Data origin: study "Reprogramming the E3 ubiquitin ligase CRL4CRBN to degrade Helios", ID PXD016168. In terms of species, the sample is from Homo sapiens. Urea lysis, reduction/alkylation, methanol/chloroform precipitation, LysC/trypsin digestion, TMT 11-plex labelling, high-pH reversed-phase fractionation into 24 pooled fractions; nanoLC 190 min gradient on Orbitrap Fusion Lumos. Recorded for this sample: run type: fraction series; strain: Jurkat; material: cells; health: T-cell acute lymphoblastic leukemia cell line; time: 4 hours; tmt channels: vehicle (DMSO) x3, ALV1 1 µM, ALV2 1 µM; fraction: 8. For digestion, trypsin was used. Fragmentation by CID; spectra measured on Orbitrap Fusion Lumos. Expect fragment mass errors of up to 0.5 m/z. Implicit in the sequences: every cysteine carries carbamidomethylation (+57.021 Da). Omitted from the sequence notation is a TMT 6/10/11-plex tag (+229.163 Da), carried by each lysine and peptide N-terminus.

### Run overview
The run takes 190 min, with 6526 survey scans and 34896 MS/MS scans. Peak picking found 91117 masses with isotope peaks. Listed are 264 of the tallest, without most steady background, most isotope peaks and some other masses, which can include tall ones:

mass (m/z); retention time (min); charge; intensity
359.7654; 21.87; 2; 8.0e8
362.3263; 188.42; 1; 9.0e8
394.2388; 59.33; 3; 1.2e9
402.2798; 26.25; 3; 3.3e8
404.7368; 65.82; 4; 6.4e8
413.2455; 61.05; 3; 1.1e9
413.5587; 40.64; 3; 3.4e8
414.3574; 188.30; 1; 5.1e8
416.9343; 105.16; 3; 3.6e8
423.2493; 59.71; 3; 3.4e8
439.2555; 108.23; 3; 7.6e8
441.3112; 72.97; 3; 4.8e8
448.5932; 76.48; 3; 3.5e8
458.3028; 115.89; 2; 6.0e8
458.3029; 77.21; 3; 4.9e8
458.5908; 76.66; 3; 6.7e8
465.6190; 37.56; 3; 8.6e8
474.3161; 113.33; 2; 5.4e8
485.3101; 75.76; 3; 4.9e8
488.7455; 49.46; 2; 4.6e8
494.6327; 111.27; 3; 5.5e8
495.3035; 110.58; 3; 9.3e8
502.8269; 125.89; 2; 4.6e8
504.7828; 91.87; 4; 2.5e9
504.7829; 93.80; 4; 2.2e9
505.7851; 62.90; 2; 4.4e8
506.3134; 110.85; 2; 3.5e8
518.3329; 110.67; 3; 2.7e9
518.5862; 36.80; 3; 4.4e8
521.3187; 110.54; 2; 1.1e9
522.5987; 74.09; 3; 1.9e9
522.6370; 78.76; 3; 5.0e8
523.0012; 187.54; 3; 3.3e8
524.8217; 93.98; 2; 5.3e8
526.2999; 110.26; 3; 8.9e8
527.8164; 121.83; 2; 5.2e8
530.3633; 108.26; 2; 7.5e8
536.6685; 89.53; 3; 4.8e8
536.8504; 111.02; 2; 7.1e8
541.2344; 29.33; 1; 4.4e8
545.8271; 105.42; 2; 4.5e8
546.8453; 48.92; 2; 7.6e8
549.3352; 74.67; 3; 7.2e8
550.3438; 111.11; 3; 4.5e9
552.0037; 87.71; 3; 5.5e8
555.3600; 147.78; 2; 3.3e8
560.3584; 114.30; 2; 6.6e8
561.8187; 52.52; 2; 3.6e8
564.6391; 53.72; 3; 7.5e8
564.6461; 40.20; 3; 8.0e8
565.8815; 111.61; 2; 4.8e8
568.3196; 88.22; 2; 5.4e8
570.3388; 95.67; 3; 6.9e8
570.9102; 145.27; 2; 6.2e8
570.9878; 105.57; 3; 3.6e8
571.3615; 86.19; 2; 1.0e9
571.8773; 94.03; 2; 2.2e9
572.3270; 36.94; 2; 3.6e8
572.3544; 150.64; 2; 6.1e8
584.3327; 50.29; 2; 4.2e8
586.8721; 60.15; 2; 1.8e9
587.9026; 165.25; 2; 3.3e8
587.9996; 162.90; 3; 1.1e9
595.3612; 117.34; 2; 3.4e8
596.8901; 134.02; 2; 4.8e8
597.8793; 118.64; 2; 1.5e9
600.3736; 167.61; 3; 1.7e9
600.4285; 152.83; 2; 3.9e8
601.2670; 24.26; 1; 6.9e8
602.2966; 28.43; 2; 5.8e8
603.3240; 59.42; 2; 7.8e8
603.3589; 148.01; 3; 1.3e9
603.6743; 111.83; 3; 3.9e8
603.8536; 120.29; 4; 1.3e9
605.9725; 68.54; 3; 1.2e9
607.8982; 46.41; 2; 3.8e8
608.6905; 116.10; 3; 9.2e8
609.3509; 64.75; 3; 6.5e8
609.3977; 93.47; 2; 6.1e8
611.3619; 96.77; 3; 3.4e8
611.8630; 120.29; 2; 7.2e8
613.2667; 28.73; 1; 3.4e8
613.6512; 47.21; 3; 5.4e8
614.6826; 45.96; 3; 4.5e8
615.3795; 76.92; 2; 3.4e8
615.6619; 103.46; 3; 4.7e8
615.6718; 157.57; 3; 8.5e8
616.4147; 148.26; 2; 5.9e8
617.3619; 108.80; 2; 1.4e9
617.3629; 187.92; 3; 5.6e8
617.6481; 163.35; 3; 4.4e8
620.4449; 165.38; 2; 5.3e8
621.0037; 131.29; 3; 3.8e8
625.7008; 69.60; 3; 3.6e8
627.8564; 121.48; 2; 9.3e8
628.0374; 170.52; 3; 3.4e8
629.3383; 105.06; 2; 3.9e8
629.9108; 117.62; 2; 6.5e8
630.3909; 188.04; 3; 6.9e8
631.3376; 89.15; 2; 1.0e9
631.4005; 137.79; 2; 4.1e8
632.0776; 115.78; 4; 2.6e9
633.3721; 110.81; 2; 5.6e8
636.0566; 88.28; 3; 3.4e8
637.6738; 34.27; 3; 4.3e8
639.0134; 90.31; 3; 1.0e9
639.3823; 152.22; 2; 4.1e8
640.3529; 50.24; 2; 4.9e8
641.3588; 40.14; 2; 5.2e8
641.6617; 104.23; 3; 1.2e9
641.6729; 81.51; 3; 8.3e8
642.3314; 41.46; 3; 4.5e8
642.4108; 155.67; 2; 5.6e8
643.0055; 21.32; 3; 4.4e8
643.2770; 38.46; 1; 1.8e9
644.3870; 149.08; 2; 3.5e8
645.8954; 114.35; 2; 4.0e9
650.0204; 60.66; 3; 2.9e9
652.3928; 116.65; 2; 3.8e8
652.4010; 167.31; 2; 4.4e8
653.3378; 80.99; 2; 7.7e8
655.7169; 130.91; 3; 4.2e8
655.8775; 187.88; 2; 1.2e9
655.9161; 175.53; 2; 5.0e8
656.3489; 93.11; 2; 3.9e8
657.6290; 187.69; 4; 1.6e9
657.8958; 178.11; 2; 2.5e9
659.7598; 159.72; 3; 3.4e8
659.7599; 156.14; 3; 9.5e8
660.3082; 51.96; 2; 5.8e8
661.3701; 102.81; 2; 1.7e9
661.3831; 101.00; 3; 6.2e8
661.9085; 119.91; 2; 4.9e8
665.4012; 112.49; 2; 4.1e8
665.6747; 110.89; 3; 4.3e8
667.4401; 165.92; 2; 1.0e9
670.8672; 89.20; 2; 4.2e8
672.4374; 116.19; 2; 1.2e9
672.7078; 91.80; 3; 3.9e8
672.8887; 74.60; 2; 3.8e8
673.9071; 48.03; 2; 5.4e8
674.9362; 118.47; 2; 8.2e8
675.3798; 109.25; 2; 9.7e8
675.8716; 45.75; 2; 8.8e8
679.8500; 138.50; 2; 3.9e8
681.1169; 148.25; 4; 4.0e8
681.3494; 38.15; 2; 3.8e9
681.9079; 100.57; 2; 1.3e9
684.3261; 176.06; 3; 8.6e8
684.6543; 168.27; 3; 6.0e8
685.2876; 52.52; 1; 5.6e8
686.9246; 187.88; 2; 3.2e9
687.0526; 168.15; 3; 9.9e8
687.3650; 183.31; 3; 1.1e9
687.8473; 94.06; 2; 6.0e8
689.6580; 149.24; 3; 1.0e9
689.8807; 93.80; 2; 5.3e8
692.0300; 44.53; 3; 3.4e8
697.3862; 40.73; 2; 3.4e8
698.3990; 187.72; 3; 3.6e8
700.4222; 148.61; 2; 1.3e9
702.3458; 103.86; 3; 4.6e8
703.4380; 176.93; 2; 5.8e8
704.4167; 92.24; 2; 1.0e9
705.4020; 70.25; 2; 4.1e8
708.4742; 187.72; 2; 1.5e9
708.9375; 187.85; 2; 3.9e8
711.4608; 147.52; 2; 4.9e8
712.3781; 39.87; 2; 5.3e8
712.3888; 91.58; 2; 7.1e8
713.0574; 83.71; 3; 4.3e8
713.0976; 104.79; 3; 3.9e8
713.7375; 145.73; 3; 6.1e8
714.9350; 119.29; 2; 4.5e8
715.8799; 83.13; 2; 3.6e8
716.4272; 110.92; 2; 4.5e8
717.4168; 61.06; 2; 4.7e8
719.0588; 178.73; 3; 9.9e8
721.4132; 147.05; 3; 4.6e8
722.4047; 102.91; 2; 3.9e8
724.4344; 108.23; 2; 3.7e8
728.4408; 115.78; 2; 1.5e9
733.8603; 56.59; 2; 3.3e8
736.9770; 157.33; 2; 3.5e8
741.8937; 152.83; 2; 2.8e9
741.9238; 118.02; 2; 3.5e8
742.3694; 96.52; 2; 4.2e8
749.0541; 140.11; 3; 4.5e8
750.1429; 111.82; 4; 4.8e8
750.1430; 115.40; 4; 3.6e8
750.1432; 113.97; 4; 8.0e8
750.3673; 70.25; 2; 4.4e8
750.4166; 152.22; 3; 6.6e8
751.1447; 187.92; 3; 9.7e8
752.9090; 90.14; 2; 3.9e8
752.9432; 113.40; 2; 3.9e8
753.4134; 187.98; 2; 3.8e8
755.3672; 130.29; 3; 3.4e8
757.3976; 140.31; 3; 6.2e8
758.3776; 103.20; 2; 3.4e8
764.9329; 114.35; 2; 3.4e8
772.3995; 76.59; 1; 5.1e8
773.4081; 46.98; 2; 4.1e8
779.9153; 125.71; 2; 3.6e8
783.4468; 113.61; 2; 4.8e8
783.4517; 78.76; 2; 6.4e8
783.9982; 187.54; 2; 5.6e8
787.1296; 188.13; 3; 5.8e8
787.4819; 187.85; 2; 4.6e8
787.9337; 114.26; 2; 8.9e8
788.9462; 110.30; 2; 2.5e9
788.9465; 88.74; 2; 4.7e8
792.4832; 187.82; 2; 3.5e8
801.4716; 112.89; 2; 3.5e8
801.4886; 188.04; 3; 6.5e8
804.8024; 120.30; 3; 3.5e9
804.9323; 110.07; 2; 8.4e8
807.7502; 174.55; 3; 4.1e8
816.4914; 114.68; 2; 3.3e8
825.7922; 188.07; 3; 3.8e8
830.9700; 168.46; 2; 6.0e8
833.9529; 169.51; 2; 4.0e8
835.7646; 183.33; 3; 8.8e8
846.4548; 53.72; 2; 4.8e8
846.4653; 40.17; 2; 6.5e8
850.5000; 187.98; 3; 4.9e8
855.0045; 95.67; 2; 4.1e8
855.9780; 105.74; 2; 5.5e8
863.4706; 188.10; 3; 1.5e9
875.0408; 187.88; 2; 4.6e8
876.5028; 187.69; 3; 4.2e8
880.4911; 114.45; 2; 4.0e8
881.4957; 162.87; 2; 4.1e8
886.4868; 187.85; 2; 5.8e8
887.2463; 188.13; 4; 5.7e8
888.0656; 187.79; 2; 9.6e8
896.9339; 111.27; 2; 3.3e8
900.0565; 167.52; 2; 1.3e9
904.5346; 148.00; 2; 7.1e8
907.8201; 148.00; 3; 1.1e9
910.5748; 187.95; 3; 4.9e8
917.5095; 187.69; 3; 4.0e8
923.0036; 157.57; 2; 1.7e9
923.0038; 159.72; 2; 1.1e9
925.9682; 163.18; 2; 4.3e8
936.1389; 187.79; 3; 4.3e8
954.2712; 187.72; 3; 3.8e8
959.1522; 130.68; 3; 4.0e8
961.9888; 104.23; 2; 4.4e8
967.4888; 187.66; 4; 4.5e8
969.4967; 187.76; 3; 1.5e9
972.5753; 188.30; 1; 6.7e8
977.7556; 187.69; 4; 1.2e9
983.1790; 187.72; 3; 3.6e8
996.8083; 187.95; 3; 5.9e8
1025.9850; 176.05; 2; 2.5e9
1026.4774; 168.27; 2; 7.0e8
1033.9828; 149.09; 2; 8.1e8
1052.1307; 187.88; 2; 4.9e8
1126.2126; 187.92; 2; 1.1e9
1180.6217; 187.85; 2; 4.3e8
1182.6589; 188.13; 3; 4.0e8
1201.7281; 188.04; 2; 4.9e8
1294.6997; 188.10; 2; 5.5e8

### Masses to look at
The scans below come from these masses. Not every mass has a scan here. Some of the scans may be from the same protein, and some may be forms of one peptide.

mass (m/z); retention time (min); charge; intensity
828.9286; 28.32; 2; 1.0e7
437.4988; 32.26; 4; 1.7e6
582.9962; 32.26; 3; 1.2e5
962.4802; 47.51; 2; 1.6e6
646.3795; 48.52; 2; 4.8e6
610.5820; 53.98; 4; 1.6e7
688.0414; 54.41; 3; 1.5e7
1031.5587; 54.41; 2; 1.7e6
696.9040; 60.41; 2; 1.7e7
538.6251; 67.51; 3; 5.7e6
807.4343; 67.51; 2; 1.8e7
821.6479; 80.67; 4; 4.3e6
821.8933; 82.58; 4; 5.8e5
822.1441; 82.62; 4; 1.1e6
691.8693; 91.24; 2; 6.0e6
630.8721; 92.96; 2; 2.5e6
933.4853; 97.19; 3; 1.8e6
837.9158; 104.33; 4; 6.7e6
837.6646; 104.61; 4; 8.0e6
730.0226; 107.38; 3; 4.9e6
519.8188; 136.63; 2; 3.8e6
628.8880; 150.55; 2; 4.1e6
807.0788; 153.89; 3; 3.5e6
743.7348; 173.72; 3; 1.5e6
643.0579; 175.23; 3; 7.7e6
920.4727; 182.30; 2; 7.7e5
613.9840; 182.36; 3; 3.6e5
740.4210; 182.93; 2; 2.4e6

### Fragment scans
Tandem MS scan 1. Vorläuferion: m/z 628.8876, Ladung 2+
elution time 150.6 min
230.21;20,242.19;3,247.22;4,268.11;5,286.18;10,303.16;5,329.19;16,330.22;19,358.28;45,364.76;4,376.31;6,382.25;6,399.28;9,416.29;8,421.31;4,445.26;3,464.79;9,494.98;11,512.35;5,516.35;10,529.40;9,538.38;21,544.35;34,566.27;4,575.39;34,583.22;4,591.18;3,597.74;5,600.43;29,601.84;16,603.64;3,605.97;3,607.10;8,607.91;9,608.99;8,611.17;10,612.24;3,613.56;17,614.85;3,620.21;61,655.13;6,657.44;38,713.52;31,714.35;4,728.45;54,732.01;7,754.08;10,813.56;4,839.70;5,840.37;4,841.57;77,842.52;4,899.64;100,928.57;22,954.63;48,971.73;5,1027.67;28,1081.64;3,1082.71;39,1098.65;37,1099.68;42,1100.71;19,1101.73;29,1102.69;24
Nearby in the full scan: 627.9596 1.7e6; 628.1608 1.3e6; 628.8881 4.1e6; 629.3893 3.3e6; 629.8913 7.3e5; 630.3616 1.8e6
Possible peptides:
1) QWIALLQR - 99%
From: E3 ubiquitin-protein ligase RNF130 (RNF130, Q86XS8)
Peak identities: y2 +QR = 303.16 | y3 +L = 416.29 | y4 +L = 529.40 | y5 +A = 600.43 | y6 +I = 713.52 | y7 +W = 899.64 | b1 +Q = 358.28 | b2 +W = 544.35 | b3 +I = 657.44 | b4 +A = 728.45 | b5 +L = 841.57 | b6 +L = 954.63 | b7 +Q = 1082.71 | y2-NH3 = 286.18 | y3-NH3 = 399.28 | y4-NH3 = 512.35 | a1 = 330.22 | a2 = 516.35 | a5 = 813.56 | parent-H2O^2 = 620.21 | y6 iso1 = 714.35 | b5 iso1 = 842.52

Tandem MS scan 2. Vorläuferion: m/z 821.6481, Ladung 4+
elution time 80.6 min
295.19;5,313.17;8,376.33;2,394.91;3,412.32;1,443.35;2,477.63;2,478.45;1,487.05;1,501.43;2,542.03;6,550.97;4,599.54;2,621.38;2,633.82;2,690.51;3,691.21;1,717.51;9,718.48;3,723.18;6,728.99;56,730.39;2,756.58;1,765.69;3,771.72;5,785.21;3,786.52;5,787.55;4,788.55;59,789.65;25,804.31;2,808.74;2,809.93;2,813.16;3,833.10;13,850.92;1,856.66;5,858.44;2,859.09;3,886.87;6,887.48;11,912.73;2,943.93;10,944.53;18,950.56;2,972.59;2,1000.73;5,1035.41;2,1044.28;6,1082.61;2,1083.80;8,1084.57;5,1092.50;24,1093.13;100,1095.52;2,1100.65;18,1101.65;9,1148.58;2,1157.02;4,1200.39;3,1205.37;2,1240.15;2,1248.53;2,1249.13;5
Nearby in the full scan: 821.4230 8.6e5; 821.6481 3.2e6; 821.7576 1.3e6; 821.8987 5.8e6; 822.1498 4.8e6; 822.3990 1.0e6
Possible peptides:
1) SLASEAPSQPSLNGGSPEGVESQDGVDHFR - 90%
From: DNA-binding protein SMUBP-2 (IGHMBP2, P38935)
Peak identities: y6 = 730.39 | y14^2 = 786.52 | y18^2 = 943.93 | y19^2 +L = 1000.73 | y20^2 +S = 1044.28 | y21^2 +P = 1092.50 | y21^3 = 728.99 | y23^2 +SQ = 1200.39 | y24^3 +P = 833.10 | b5 = 717.51 | b6 +A = 788.55 | b8 +PS = 972.59 | b9 +Q = 1100.65 | y21-H2O^2 or b9-NH3 = 1083.80 | b5 iso1 = 718.48 | b6 iso1 = 789.65 | b9 iso1 = 1101.65

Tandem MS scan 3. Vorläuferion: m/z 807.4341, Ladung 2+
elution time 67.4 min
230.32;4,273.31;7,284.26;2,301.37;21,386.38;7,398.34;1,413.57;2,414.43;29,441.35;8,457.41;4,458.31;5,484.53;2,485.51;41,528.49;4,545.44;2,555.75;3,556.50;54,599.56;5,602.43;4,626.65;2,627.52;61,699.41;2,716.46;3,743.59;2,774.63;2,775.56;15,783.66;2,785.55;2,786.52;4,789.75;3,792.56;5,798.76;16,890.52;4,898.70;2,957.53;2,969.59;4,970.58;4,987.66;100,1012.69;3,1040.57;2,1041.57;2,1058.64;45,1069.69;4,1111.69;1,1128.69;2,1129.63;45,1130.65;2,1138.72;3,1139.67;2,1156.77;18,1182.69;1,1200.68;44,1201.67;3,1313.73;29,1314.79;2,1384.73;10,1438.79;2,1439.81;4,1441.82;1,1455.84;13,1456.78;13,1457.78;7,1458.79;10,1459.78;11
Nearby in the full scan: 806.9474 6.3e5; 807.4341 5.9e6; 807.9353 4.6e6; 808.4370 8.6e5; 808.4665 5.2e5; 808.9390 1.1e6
Possible peptides:
1) ALAAAPSSNGSPWR - 99%
From: Large ribosomal subunit protein mL46 (MRPL46, Q9H2W6)
Peak identities: y3 +PWR = 458.31 | y4 +S = 545.44 | y5 +G = 602.43 | y6 +N = 716.46 | y8 +SS = 890.52 | y9 +P = 987.66 | y10 +A = 1058.64 | y11 +A = 1129.63 | y12 +A = 1200.68 | y13 +L = 1313.73 | b1 +A = 301.37 | b2 +L = 414.43 | b3 +A = 485.51 | b4 +A = 556.50 | b5 +A = 627.52 | b8 +PSS = 898.70 | b9 +N = 1012.69 | b10 +G = 1069.69 | b11 +S = 1156.77 | b13 +PW = 1439.81 | y3-NH3 = 441.35 | y6-NH3 = 699.41 | y7-H2O = 785.55 | y7-NH3 = 786.52 | y9-H2O = 969.59 | y9-NH3 = 970.58 | y10-H2O = 1040.57 | y11-H2O = 1111.69 | y12-H2O = 1182.69 | b11-H2O = 1138.72 | a1 = 273.31 | a2 = 386.38 | a3 = 457.41 | a4 = 528.49 | a5 = 599.56 | a7 = 783.66 | a11 = 1128.69 | parent-H2O^2 = 798.76 | y11 iso1 = 1130.65 | y12 iso1 = 1201.67 | y13 iso1 = 1314.79

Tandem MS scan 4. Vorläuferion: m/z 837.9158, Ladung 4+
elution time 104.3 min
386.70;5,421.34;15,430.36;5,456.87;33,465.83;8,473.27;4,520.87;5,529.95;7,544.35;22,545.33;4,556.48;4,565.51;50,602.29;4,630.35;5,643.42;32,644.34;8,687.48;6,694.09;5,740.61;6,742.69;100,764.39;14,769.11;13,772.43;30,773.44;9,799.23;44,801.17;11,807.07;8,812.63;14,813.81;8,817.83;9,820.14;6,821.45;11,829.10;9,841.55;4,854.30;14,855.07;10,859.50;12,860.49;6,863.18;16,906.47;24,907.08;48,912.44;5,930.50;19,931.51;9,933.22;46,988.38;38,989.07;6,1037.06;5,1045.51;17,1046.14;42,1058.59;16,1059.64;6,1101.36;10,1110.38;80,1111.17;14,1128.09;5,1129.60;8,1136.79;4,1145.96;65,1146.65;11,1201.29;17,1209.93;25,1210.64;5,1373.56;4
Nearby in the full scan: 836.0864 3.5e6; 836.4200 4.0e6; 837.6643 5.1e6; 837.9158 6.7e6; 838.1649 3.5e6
Possible peptides:
1) DQAVESAQAEDYSQLPGEDHILEHLPAR as its M+1 isotope - 98%
From: Patatin-like phospholipase domain-containing protein 2 (PNPLA2, Q96AD5)
Peak identities: y12^2 = 694.09 | y13^2 +P = 742.69 | y14^2 +L = 799.23 | y15^2 +Q = 863.18 | y16^2 +S = 906.47 | y17^2 +Y = 988.38 | y18^2 +D = 1045.51 | y19^2 +E = 1110.38 | y20^2 +A = 1145.96 | y20^3 = 764.39 | y21^2 +Q = 1209.93 | b2 +DQ = 473.27 | b3 +A = 544.35 | b4 +V = 643.42 | b5 +E = 772.43 | b6 +S = 859.50 | b7 +A = 930.50 | b8 +Q = 1058.59 | b9 +A = 1129.60 | b9^2 = 565.51 | b11 +ED = 1373.56 | b12^2 +Y = 769.11 | b13^2 +S = 812.63 | b15^2 +QL = 933.22 | y20-H2O^2 = 1136.79 | b6-H2O = 841.55 | b7-H2O = 912.44 | b7^2 or y8-H2O^2 = 465.83 | b3 iso1 = 545.33 | b4 iso1 = 644.34 | b5 iso1 = 773.44 | b6 iso1 = 860.49 | b7 iso1 = 931.51 | b8 iso1 = 1059.64

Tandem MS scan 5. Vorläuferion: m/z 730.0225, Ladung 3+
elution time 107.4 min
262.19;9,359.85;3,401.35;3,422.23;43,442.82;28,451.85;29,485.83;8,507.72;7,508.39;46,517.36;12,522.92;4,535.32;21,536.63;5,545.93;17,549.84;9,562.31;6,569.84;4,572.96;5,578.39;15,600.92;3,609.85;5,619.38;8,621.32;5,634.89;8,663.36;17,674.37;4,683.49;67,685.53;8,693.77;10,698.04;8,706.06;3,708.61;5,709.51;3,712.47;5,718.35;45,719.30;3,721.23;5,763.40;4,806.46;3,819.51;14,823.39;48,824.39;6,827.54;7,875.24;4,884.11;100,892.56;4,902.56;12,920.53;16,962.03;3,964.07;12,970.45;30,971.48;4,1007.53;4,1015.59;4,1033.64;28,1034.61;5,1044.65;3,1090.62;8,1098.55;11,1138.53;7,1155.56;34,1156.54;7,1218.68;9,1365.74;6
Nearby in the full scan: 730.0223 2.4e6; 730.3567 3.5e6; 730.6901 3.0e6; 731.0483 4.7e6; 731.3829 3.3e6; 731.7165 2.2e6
Possible peptides:
1) CTAGVTTLGQFCQLCSR - 99%
From: DNA-binding protein SMUBP-2 (IGHMBP2, P38935)
Peak identities: y2 +SR = 262.19 | y3 +C = 422.23 | y4 +L = 535.32 | y5 +Q = 663.36 | y6 +C = 823.39 | y7 +F = 970.45 | y7^2 = 485.83 | y8 +Q = 1098.55 | y8^2 = 549.84 | y9 +G = 1155.56 | y9^2 = 578.39 | y10^2 +L = 634.89 | y11^2 +T = 685.53 | b3 +CTA = 562.31 | b4 +G = 619.38 | b5 +V = 718.35 | b6 +T = 819.51 | b7 +T = 920.53 | b8 +L = 1033.64 | b9 +G = 1090.62 | b9^2 = 545.93 | b10 +Q = 1218.68 | b10^2 = 609.85 | b11 +F = 1365.74 | b11^2 = 683.49 | b12^2 +C = 763.40 | b13^2 +Q = 827.54 | b14^2 +L = 884.11 | b15^2 +C = 964.07 | b16^2 +S = 1007.53 | y6-NH3 = 806.46 | y9-NH3 = 1138.53 | b7-H2O = 902.56 | b8-H2O = 1015.59 | b8-H2O^2 = 508.39 | b10-H2O^2 = 600.92 | b11-H2O^2 = 674.37 | a7 = 892.56 | b8^2 or y4-H2O = 517.36 | b5 iso1 = 719.30 | y6 iso1 = 824.39 | y7 iso1 = 971.48 | b8 iso1 = 1034.61 | y9 iso1 = 1156.54

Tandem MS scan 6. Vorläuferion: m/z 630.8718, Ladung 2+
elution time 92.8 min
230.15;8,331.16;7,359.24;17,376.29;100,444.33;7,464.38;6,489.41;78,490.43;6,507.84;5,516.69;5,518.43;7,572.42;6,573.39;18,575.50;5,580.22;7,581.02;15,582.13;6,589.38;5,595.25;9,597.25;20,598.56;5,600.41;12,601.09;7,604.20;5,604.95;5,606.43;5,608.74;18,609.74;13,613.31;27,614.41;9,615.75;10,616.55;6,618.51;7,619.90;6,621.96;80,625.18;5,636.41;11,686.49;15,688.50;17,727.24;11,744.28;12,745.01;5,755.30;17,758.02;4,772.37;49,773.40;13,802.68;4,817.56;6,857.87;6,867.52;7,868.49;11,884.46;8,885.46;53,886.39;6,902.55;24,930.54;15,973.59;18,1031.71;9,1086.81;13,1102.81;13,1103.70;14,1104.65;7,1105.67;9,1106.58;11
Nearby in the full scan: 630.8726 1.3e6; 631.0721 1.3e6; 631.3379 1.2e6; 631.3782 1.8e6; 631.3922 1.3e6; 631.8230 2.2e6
Possible peptides:
1) TLELSEALR - 99%
From: Pericentrin (PCNT, O95613)
Peak identities: y3 +ALR = 359.24 | y5 +SE = 575.50 | y6 +L = 688.50 | y7 +E = 817.56 | y8 +L = 930.54 | b1 +T = 331.16 | b2 +L = 444.33 | b3 +E = 573.39 | b4 +L = 686.49 | b6 +SE = 902.55 | b7 +A = 973.59 | b8 +L = 1086.81 | b6-H2O = 884.46 | parent-H2O^2 = 621.96

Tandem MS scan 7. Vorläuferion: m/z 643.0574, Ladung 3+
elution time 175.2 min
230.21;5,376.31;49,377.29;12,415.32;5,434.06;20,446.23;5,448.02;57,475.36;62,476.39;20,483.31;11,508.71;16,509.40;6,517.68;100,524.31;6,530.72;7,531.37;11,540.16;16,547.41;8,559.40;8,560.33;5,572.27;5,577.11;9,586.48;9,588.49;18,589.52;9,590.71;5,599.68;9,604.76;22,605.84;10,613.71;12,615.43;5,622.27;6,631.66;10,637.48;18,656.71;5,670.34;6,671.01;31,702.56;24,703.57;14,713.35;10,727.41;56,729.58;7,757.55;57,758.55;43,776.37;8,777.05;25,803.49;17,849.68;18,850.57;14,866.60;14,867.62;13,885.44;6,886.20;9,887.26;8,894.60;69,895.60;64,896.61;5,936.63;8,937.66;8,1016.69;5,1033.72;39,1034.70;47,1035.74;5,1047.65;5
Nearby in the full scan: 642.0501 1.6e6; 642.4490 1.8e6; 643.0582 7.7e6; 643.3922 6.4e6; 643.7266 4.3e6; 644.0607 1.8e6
Possible peptides:
1) FLGPLHPSFNLVK - 99%
From: Patatin-like phospholipase domain-containing protein 2 (PNPLA2, Q96AD5)
Peak identities: y1 +K = 376.31 | y2 +V = 475.36 | y3 +L = 588.49 | y4 +N = 702.56 | y5 +F = 849.68 | y6 +S = 936.63 | y7 +P = 1033.72 | b3 +FLG = 547.41 | b5 +PL = 757.55 | b6 +H = 894.60 | b6^2 = 448.02 | b8^2 +PS = 540.16 | b9^2 +F = 613.71 | b10^2 +N = 670.34 | b11^2 +L = 727.41 | y7-NH3 = 1016.69 | y8-H2O^2 = 577.11 | a5 = 729.58 | y7^2 or y12^3 = 517.68 | parent-H2O^3 = 637.48 | y2 iso1 = 476.39 | y3 iso1 = 589.52 | y4 iso1 = 703.57

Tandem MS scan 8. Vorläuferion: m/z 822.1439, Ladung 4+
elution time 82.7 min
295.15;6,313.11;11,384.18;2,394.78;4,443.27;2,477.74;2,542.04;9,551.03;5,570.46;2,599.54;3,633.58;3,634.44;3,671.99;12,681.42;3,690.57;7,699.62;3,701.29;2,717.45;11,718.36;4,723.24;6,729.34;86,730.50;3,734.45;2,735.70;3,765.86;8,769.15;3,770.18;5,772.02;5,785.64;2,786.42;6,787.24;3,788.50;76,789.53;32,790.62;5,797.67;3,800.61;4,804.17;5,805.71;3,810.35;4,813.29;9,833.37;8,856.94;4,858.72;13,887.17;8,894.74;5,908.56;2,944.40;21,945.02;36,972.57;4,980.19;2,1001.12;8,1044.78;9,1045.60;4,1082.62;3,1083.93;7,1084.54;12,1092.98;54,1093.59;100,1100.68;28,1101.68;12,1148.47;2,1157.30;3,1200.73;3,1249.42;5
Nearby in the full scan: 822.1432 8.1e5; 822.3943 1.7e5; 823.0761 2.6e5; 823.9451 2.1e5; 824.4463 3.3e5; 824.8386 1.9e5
Possible peptides:
1) SLASEAPSQPSLN(+0.98)GGSPEGVESQDGVDHFR as its M+1 isotope - 80%
2) SLASEAPSQPSLNGGSPEGVESQ(+0.98)DGVDHFR as its M+1 isotope - 10%
From: DNA-binding protein SMUBP-2 (IGHMBP2, P38935)
Peak identities (first sequence): y16^2 = 858.72 | y17^2 +G = 887.17 | y18^2 +N(+0.98) = 944.40 | y19^2 +L = 1001.12 | y20^2 +S = 1044.78 | y21^2 +P = 1092.98 | y21^3 = 729.34 | y23^2 +SQ = 1200.73 | y24^3 +P = 833.37 | b5 = 717.45 | b6 +A = 788.50 | b8 +PS = 972.57 | b9 +Q = 1100.68 | b4-H2O = 570.46 | b9-H2O = 1082.62 | b5 iso1 = 718.36 | b6 iso1 = 789.53 | b9 iso1 = 1101.68

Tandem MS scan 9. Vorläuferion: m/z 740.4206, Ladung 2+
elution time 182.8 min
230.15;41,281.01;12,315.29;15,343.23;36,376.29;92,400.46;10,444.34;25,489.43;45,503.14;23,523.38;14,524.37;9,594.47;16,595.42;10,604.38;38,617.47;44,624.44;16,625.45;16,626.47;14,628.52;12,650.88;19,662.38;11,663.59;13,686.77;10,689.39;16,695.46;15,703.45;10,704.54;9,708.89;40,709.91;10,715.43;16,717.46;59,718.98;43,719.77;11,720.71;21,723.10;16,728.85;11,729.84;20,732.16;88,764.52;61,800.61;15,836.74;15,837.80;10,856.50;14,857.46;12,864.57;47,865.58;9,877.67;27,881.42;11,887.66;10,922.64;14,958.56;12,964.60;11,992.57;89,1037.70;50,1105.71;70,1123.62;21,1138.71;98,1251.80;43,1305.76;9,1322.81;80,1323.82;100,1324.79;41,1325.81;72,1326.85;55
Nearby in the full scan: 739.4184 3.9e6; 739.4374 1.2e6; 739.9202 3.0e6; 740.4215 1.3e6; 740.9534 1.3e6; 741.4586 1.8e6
Possible peptides: no peptide assigned

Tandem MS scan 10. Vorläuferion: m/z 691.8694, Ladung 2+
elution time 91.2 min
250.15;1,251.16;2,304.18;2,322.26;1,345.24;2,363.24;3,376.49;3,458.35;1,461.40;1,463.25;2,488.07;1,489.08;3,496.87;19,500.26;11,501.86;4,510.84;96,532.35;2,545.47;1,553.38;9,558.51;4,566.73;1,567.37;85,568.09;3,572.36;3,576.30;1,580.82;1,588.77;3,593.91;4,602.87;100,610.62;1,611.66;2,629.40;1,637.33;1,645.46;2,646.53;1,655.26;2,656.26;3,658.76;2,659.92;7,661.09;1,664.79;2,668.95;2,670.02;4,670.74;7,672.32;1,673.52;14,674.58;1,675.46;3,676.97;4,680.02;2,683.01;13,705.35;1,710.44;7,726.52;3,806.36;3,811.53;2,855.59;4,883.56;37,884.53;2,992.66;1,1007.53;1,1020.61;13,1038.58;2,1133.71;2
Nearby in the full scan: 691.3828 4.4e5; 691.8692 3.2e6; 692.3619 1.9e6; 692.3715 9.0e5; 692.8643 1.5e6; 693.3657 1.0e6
Possible peptides:
1) DLNTPLHLAC - 99%
From: Serine/threonine-protein phosphatase 6 regulatory ankyrin repeat subunit B (ANKRD44, Q8N8A2)
Peak identities: y3 +LAC = 363.24 | y4 +H = 500.26 | y6 +PL = 710.44 | b3 +DLN = 572.36 | b4 +T = 673.52 | b6 +PL = 883.56 | b7 +H = 1020.61 | b8^2 +L = 567.37 | b9^2 +A = 602.87 | b4-H2O = 655.26 | b4-NH3 = 656.26 | a6 = 855.59 | b7^2 or y9-H2O^2 = 510.84 | parent-H2O^2 = 683.01 | b4 iso1 = 674.58 | b6 iso1 = 884.53

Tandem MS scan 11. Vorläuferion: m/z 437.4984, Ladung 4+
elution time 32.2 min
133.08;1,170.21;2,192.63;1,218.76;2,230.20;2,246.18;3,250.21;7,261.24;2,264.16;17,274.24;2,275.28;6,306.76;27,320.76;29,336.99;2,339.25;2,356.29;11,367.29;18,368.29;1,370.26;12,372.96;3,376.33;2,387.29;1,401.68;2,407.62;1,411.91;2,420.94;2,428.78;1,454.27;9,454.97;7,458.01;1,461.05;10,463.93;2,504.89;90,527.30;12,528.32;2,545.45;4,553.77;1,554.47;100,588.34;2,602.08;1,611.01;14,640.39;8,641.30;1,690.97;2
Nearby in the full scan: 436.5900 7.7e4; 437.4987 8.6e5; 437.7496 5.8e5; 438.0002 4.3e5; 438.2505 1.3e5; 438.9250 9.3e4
Possible peptides:
1) HCLVTYRPDK - 99%
From: E3 ubiquitin-protein ligase RFWD3 (RFWD3, Q6PCD5)
Peak identities: y1 +K = 376.33 | y2^2 +D = 246.18 | y3 +P = 588.34 | y4^2 +R = 372.96 | y5^2 +Y = 454.27 | y6^2 +T = 504.89 | y7^2 +V = 554.47 | y8^2 +L = 611.01 | y9^2 +C = 690.97 | y9^3 = 461.05 | b1 +H = 367.29 | b2 +C = 527.30 | b2^2 = 264.16 | b3 +L = 640.39 | b3^2 = 320.76 | b5^2 +VT = 420.94 | y7-H2O^2 = 545.45 | b5-H2O^2 = 411.91 | b4^2 or y7^3 = 370.26 | b1 iso1 = 368.29 | b2 iso1 = 528.32 | b3 iso1 = 641.30

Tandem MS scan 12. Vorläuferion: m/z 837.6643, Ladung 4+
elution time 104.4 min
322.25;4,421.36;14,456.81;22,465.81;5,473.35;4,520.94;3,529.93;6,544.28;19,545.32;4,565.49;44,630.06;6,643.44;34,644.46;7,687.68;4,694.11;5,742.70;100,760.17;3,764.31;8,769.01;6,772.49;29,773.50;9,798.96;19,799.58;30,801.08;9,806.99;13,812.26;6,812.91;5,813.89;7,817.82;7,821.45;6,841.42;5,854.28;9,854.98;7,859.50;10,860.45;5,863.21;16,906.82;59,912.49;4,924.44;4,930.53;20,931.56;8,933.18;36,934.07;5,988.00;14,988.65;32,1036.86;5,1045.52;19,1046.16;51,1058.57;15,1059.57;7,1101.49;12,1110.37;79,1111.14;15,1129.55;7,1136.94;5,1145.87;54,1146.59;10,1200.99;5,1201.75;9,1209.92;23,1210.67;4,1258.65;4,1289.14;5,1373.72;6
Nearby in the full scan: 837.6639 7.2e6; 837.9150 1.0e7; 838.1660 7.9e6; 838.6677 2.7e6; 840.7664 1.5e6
Possible peptides:
1) DQAVESAQAEDYSQLPGEDHILEHLPAR - 99%
From: Patatin-like phospholipase domain-containing protein 2 (PNPLA2, Q96AD5)
Peak identities: y13^2 = 742.70 | y14^2 +L = 798.96 | y15^2 +Q = 863.21 | y16^2 +S = 906.82 | y17^2 +Y = 988.00 | y18^2 +D = 1045.52 | y19^2 +E = 1110.37 | y20^2 +A = 1145.87 | y21^2 +Q = 1209.92 | y21^3 = 806.99 | b2 +DQ = 473.35 | b3 +A = 544.28 | b4 +V = 643.44 | b5 +E = 772.49 | b6 +S = 859.50 | b7 +A = 930.53 | b8 +Q = 1058.57 | b9 +A = 1129.55 | b9^2 = 565.49 | b10 +E = 1258.65 | b11 +D = 1373.72 | b15^2 = 933.18 | b6-H2O = 841.42 | b7-H2O = 912.49 | b3 iso1 = 545.32 | b4 iso1 = 644.46 | b5 iso1 = 773.50 | b6 iso1 = 860.45 | b8 iso1 = 1059.57

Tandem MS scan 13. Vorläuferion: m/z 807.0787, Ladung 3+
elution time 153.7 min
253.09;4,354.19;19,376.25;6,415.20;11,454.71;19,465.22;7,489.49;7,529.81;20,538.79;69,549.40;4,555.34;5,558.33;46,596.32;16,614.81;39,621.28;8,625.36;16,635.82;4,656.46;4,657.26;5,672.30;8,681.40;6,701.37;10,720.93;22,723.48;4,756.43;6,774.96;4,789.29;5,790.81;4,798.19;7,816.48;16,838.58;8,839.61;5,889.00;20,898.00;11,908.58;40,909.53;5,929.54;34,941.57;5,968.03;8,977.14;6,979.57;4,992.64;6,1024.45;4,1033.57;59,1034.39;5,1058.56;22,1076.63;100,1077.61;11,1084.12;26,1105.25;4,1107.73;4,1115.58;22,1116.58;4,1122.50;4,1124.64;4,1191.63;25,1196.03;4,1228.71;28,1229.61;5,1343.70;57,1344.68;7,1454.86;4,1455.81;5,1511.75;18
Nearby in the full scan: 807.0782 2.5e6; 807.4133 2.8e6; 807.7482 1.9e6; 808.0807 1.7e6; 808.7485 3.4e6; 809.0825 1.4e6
Possible peptides:
1) EENVDIEGLDPAPSVSALTPH - 99%
From: Vacuolar protein sorting-associated protein 72 homolog (VPS72, Q15906)
Peak identities: y2 +PH = 253.09 | y3 +T = 354.19 | y6 +SAL = 625.36 | y9 +PSV = 908.58 | y9^2 = 454.71 | y10 +A = 979.57 | y11 +P = 1076.63 | y11^2 = 538.79 | y12 +D = 1191.63 | y12^2 = 596.32 | y14^2 +GL = 681.40 | b4 = 701.37 | b5 +D = 816.48 | b6 +I = 929.54 | b7 +E = 1058.56 | b8 +G = 1115.58 | b8^2 = 558.33 | b9 +L = 1228.71 | b9^2 = 614.81 | b10 +D = 1343.70 | b11^2 +P = 720.93 | b12 +A = 1511.75 | b12^2 = 756.43 | b15^2 +PSV = 898.00 | b16^2 +S = 941.57 | b17^2 +A = 977.14 | b18^2 +L = 1033.57 | b19^2 +T = 1084.12 | b15-H2O^2 = 889.00 | b17-H2O^2 = 968.03 | y11-H2O^2 or b7^2 = 529.81 | y11 iso1 = 1077.61 | b8 iso1 = 1116.58 | b9 iso1 = 1229.61 | b10 iso1 = 1344.68

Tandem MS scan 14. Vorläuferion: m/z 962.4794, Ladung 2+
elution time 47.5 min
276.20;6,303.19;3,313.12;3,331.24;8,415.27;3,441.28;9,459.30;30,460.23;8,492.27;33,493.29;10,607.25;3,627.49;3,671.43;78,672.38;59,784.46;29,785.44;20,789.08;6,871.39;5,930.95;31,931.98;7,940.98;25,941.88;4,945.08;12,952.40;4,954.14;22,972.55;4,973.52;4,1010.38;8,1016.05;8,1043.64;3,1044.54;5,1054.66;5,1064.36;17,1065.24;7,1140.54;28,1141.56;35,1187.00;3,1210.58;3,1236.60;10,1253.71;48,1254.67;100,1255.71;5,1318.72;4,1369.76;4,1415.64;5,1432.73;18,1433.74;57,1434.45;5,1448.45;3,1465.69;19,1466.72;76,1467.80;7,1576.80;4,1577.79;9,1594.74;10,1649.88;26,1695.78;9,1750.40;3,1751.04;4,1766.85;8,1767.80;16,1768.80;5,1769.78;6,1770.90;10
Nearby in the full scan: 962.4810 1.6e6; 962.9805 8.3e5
Possible peptides:
1) TQPDLPATTYDSETR - 99%
From: E3 ubiquitin-protein ligase RFWD3 (RFWD3, Q6PCD5)
Peak identities: y2 +TR = 276.20 | y4 +SE = 492.27 | y5 +D = 607.25 | y7 +TY = 871.39 | y8 +T = 972.55 | y10 +PA = 1140.54 | y11 +L = 1253.71 | y11^2 = 627.49 | y13 +PD = 1465.69 | b1 +T = 331.24 | b2 +Q = 459.30 | b4 +PD = 671.43 | b5 +L = 784.46 | b7 +PA = 952.40 | b11 = 1432.73 | y11-NH3 = 1236.60 | y14-NH3 = 1576.80 | b2-H2O = 441.28 | b11-NH3 = 1415.64 | a1 = 303.19 | b2 iso1 = 460.23 | y4 iso1 = 493.29

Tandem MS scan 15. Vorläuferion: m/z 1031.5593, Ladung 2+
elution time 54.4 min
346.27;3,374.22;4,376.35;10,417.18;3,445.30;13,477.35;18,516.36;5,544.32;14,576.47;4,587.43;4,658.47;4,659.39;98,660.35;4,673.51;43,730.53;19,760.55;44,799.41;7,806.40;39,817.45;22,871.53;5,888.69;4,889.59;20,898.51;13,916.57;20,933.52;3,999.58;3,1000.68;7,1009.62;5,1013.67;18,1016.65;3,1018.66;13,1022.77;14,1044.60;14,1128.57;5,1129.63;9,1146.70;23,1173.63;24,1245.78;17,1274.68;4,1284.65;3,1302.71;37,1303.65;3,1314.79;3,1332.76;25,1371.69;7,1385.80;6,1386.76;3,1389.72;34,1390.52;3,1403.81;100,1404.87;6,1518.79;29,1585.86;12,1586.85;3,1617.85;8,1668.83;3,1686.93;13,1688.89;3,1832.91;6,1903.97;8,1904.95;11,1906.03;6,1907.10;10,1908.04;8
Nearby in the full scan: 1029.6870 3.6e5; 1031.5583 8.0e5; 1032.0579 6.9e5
Possible peptides:
1) GSAVDASVQEESPVTK - 99%
From: Pericentrin (PCNT, O95613)
Peak identities: y1 +K = 376.35 | y2 +T = 477.35 | y3 +V = 576.47 | y4 +P = 673.51 | y5 +S = 760.55 | y6 +E = 889.59 | y7 +E = 1018.66 | y8 +Q = 1146.70 | y9 +V = 1245.78 | y10 +S = 1332.76 | y11 +A = 1403.81 | y12 +D = 1518.79 | y13 +V = 1617.85 | y14 +A = 1688.89 | b2 +GS = 374.22 | b3 +A = 445.30 | b4 +V = 544.32 | b5 +D = 659.39 | b6 +A = 730.53 | b7 +S = 817.45 | b8 +V = 916.57 | b9 +Q = 1044.60 | b10 +E = 1173.63 | b11 +E = 1302.71 | b12 +S = 1389.72 | b14 +PV = 1585.86 | b15 +T = 1686.93 | y6-H2O = 871.53 | y7-H2O = 1000.68 | y8-H2O = 1128.57 | y8-NH3 = 1129.63 | y10-H2O = 1314.79 | y11-H2O = 1385.80 | b7-H2O = 799.41 | b8-H2O = 898.51 | b11-H2O = 1284.65 | b12-H2O = 1371.69 | b15-H2O = 1668.83 | a2 = 346.27 | a3 = 417.18 | a4 = 516.36 | a9 = 1016.65 | a11 = 1274.68 | parent-H2O^2 = 1022.77 | b5 iso1 = 660.35 | b11 iso1 = 1303.65 | b12 iso1 = 1390.52 | y11 iso1 = 1404.87 | b14 iso1 = 1586.85

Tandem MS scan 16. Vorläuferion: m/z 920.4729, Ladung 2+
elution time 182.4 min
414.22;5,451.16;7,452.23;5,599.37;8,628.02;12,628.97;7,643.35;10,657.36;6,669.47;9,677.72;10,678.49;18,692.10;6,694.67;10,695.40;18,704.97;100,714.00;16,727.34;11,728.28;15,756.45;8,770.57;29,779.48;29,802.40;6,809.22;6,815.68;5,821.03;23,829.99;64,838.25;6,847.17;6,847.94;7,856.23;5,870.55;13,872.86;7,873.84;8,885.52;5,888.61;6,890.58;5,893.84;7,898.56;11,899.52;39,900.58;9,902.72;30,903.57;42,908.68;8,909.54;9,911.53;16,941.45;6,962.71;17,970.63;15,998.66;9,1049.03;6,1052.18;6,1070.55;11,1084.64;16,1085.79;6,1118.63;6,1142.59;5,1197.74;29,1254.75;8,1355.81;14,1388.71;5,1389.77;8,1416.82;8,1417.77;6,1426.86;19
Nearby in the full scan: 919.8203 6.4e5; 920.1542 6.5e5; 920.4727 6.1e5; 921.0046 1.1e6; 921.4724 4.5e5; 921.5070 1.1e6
Possible peptides:
1) LQEAVEANLGTAMTY - 99%
From: RWD domain-containing protein 4 (RWDD4, Q6NW29)
Peak identities: y3 +MTY = 414.22 | y6 +GTA = 643.35 | y7 +L = 756.45 | y8 +N = 870.55 | y9 +A = 941.45 | y10 +E = 1070.55 | b5 = 770.57 | b6 +E = 899.52 | b7 +A = 970.63 | b8 +N = 1084.64 | b9 +L = 1197.74 | b10 +G = 1254.75 | b11 +T = 1355.81 | b12 +A = 1426.86 | parent-H2O^2 = 911.53 | b6 iso1 = 900.58 | b8 iso1 = 1085.79

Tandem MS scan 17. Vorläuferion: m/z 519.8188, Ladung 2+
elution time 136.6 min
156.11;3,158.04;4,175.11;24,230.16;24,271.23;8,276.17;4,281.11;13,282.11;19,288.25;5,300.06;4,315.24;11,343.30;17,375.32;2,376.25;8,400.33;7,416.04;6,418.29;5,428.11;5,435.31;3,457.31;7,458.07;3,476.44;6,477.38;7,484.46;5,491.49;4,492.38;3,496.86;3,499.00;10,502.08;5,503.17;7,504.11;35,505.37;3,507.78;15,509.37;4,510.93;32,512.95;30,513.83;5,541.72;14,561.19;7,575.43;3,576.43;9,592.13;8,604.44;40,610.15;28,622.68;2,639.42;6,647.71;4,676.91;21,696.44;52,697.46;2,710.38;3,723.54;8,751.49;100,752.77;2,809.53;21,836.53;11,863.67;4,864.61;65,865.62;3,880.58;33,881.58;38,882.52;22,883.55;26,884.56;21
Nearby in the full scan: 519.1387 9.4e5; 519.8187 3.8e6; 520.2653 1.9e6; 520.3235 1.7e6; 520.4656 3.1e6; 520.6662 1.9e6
Possible peptides:
1) LGGFFIR - 99%
From: Glycerol-3-phosphate acyltransferase 1, mitochondrial (GPAM, Q9HCL2)
Peak identities: y1 +R = 175.11 | y2 +I = 288.25 | y3 +F = 435.31 | y5 +GF = 639.42 | y6 +G = 696.44 | b1 +L = 343.30 | b2 +G = 400.33 | b3 +G = 457.31 | b4 +F = 604.44 | b5 +F = 751.49 | b6 +I = 864.61 | y1-NH3 = 158.04 | y2-NH3 = 271.23 | y3-NH3 = 418.29 | a1 = 315.24 | a4 = 576.43 | a5 = 723.54 | a6 = 836.53 | parent-H2O^2 = 510.93 | y6 iso1 = 697.46 | b6 iso1 = 865.62

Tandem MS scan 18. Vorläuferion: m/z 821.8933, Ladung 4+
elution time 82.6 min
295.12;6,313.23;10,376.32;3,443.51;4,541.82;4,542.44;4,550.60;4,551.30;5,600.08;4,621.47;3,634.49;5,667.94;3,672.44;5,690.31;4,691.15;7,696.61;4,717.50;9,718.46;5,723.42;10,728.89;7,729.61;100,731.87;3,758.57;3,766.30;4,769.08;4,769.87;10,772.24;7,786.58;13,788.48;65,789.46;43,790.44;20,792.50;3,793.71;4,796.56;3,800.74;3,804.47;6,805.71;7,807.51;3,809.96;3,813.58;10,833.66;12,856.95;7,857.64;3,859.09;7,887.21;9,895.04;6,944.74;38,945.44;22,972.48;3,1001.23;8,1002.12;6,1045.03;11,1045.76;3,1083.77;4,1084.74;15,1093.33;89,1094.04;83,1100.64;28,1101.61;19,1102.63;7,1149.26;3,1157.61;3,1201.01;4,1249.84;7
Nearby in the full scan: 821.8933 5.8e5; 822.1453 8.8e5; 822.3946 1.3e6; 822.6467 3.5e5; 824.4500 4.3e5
Possible peptides:
1) SLASEAPSQPSLN(+0.98)GGSPEGVESQDGVDHFR - 50%
2) SLASEAPSQPSLNGGSPEGVESQ(+0.98)DGVDHFR - 30%
3) anything else - 20%
From: DNA-binding protein SMUBP-2 (IGHMBP2, P38935), if the peptide is right
Peak identities (first sequence): y14^2 = 786.58 | y17^2 +GGS = 887.21 | y18^2 +N(+0.98) = 944.74 | y19^2 +L = 1001.23 | y21^2 +PS = 1093.33 | b5 = 717.50 | b6 +A = 788.48 | b8 +PS = 972.48 | b9 +Q = 1100.64 | y21-H2O^3 or y21-NH3^3 = 723.42 | b5 iso1 = 718.46 | b9 iso1 = 1101.61

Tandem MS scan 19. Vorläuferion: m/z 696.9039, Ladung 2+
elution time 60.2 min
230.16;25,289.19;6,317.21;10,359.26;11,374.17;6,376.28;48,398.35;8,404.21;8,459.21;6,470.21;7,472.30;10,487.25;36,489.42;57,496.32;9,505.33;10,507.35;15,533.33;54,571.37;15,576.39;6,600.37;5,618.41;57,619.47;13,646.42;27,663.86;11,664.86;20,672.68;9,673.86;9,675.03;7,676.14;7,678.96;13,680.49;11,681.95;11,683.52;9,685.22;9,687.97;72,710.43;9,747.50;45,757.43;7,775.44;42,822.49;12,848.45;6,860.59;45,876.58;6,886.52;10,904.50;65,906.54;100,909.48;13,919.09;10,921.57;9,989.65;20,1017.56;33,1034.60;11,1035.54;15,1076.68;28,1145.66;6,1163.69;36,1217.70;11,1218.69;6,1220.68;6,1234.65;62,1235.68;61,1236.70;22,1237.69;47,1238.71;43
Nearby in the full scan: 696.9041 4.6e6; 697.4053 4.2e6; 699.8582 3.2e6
Possible peptides:
1) SSEIEELK - 99%
From: Pericentrin (PCNT, O95613)
Peak identities: y2 +LK = 489.42 | y3 +E = 618.41 | y4 +E = 747.50 | y4^2 = 374.17 | y5 +I = 860.59 | y6 +E = 989.65 | y7 +S = 1076.68 | b1 +S = 317.21 | b2 +S = 404.21 | b3 +E = 533.33 | b4 +I = 646.42 | b5 +E = 775.44 | b6 +E = 904.50 | b7 +L = 1017.56 | y1-NH3 = 359.26 | y2-NH3 = 472.30 | y3-H2O = 600.37 | b5-H2O = 757.43 | b6-H2O = 886.52 | a1 = 289.19 | a3 = 505.33 | a6 = 876.58 | a2 or y1 = 376.28 | parent-H2O^2 = 687.97 | y3 iso1 = 619.47

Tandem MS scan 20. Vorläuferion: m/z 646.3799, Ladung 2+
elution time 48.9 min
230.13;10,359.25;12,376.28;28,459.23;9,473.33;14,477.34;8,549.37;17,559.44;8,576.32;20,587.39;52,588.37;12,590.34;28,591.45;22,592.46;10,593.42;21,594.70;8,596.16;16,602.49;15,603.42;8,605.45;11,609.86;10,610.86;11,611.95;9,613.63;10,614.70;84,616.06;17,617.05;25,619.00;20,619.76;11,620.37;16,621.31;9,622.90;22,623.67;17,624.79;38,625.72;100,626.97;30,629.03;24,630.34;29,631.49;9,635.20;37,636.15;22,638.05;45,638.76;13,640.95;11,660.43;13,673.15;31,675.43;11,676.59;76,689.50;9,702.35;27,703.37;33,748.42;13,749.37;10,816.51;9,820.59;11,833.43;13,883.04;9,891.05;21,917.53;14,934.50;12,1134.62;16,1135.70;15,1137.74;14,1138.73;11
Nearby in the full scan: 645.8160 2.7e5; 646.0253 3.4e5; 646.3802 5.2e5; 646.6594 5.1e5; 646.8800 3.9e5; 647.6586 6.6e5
Possible peptides:
1) EVEDLTK - 90%
From: Pericentrin (PCNT, O95613)
Peak identities: y1 +K = 376.28 | y2 +T = 477.34 | y3 +L = 590.34 | b1 +E = 359.25 | b3 +VE = 587.39 | b4 +D = 702.35 | y5-H2O = 816.51 | a3 = 559.44 | b3 iso1 = 588.37

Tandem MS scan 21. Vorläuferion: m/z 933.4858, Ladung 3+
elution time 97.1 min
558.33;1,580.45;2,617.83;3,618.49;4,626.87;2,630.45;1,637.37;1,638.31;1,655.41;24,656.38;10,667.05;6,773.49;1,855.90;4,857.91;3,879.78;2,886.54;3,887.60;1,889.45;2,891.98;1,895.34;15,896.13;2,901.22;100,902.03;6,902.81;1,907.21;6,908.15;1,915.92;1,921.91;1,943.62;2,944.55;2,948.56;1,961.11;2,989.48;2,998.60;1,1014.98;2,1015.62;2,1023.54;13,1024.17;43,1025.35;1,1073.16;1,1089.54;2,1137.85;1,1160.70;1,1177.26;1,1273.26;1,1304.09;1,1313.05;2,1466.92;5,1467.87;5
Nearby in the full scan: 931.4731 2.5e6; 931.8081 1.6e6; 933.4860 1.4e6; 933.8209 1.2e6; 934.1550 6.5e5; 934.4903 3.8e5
Possible peptides:
1) TVQSQIGPPLTDSRPLGS(+79.97)PPNATR - 85%
2) TVQSQIGPPLTDS(+79.97)RPLGSPPNATR - 10%
From: PHD finger protein 12 (PHF12, Q96QT6)
Peak identities (first sequence): y6 = 655.41 | y12^2 = 667.05 | b6 = 886.54 | b7 +G = 943.62 | b12 = 1466.92 | b14^2 +SR = 855.90 | y12-H3PO4^2 = 617.83 | b15-H2O^2 = 895.34 | b8-NH3 or b18-H3PO4^2 = 1023.54 | parent-H3PO4^3 = 901.22 | y6 iso1 = 656.38 | b6 iso1 = 887.60 | b12 iso1 = 1467.87

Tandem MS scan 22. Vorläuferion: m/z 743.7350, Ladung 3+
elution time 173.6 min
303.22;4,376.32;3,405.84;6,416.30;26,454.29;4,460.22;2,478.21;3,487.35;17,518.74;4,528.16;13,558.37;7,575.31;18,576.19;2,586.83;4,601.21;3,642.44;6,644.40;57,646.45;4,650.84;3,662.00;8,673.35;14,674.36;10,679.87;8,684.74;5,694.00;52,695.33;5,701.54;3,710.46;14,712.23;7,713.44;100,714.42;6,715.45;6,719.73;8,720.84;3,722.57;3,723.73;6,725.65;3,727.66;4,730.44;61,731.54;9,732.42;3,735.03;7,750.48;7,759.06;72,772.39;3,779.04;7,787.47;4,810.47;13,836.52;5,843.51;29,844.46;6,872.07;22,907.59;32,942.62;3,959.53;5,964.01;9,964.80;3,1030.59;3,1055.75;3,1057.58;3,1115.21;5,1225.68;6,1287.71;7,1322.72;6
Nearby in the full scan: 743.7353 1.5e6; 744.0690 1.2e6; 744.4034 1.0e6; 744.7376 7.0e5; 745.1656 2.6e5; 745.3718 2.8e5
Possible peptides:
1) WPEAPPPPADVLGDAALQR - 99%
From: Programmed cell death protein 7 (PDCD7, Q8N8D1)
Peak identities: y2 +QR = 303.22 | y4 +AL = 487.35 | y5 +A = 558.37 | y6 +D = 673.35 | y7 +G = 730.44 | y8 +L = 843.51 | y9 +V = 942.62 | y10 +D = 1057.58 | y12 +PA = 1225.68 | y13 +P = 1322.72 | y13^2 = 662.00 | y14^2 +P = 710.46 | y15^2 +P = 759.06 | b3 +WPE = 642.44 | b4 +A = 713.44 | b5 +P = 810.47 | b9^2 = 586.83 | b10 +D = 1287.71 | b10^2 = 644.40 | b11^2 +V = 694.00 | b13^2 +LG = 779.04 | b14^2 +D = 836.52 | b15^2 +A = 872.07 | b17^2 +AL = 964.01 | y3 or b1 = 416.30 | b4 iso1 = 714.42 | y7 iso1 = 731.54 | y8 iso1 = 844.46

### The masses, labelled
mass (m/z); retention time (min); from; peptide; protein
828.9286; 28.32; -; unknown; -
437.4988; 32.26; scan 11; HCLVTYRPDK; RFWD3
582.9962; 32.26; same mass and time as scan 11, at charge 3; HCLVTYRPDK; RFWD3
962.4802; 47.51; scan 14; TQPDLPATTYDSETR; RFWD3
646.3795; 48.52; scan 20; EVEDLTK; PCNT
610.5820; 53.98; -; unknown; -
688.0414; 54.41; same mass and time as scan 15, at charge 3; GSAVDASVQEESPVTK; PCNT
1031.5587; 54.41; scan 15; GSAVDASVQEESPVTK; PCNT
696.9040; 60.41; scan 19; SSEIEELK; PCNT
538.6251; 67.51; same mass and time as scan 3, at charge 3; ALAAAPSSNGSPWR; MRPL46
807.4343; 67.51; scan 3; ALAAAPSSNGSPWR; MRPL46
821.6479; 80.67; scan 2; SLASEAPSQPSLNGGSPEGVESQDGVDHFR; IGHMBP2
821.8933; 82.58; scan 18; SLASEAPSQPSLN(+0.98)GGSPEGVESQDGVDHFR (only a guess); IGHMBP2, if the peptide is right
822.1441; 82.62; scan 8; SLASEAPSQPSLN(+0.98)GGSPEGVESQDGVDHFR as its M+1 isotope (uncertain); IGHMBP2
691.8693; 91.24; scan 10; DLNTPLHLAC; ANKRD44
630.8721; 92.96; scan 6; TLELSEALR; PCNT
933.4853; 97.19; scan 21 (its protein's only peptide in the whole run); TVQSQIGPPLTDSRPLGS(+79.97)PPNATR (site uncertain); PHF12 (rests on one peptide)
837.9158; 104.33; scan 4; DQAVESAQAEDYSQLPGEDHILEHLPAR as its M+1 isotope; PNPLA2
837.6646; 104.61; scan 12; DQAVESAQAEDYSQLPGEDHILEHLPAR; PNPLA2
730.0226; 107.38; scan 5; CTAGVTTLGQFCQLCSR; IGHMBP2
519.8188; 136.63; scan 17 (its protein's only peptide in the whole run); LGGFFIR; GPAM (rests on one peptide)
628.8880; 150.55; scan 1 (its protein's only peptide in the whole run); QWIALLQR; RNF130 (rests on one peptide)
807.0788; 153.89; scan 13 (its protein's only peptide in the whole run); EENVDIEGLDPAPSVSALTPH; VPS72 (rests on one peptide)
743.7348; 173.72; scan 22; WPEAPPPPADVLGDAALQR; PDCD7
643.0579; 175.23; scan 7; FLGPLHPSFNLVK; PNPLA2
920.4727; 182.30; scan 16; LQEAVEANLGTAMTY; RWDD4
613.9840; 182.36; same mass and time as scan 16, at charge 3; LQEAVEANLGTAMTY; RWDD4
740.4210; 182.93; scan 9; unknown; -

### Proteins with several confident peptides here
- Scans 2, 5 and 8: 2 peptides of DNA-binding protein SMUBP-2 (IGHMBP2, P38935). These scans cover residues 701-730 and 902-918 of its 993 residues. Scan 18 may belong here too.
- Scans 4, 7 and 12: 2 peptides of Patatin-like phospholipase domain-containing protein 2 (PNPLA2, Q96AD5). These scans cover residues 80-92 and 276-303 of its 504 residues.
- Scans 6, 15, 19 and 20: 4 peptides of Pericentrin (PCNT, O95613). These scans cover residues 43-58, 1410-1416, 1711-1718 and 2754-2762 of its 3336 residues.
- Scans 11 and 14: 2 peptides of E3 ubiquitin-protein ligase RFWD3 (RFWD3, Q6PCD5). These scans cover residues 187-201 and 649-658 of its 774 residues.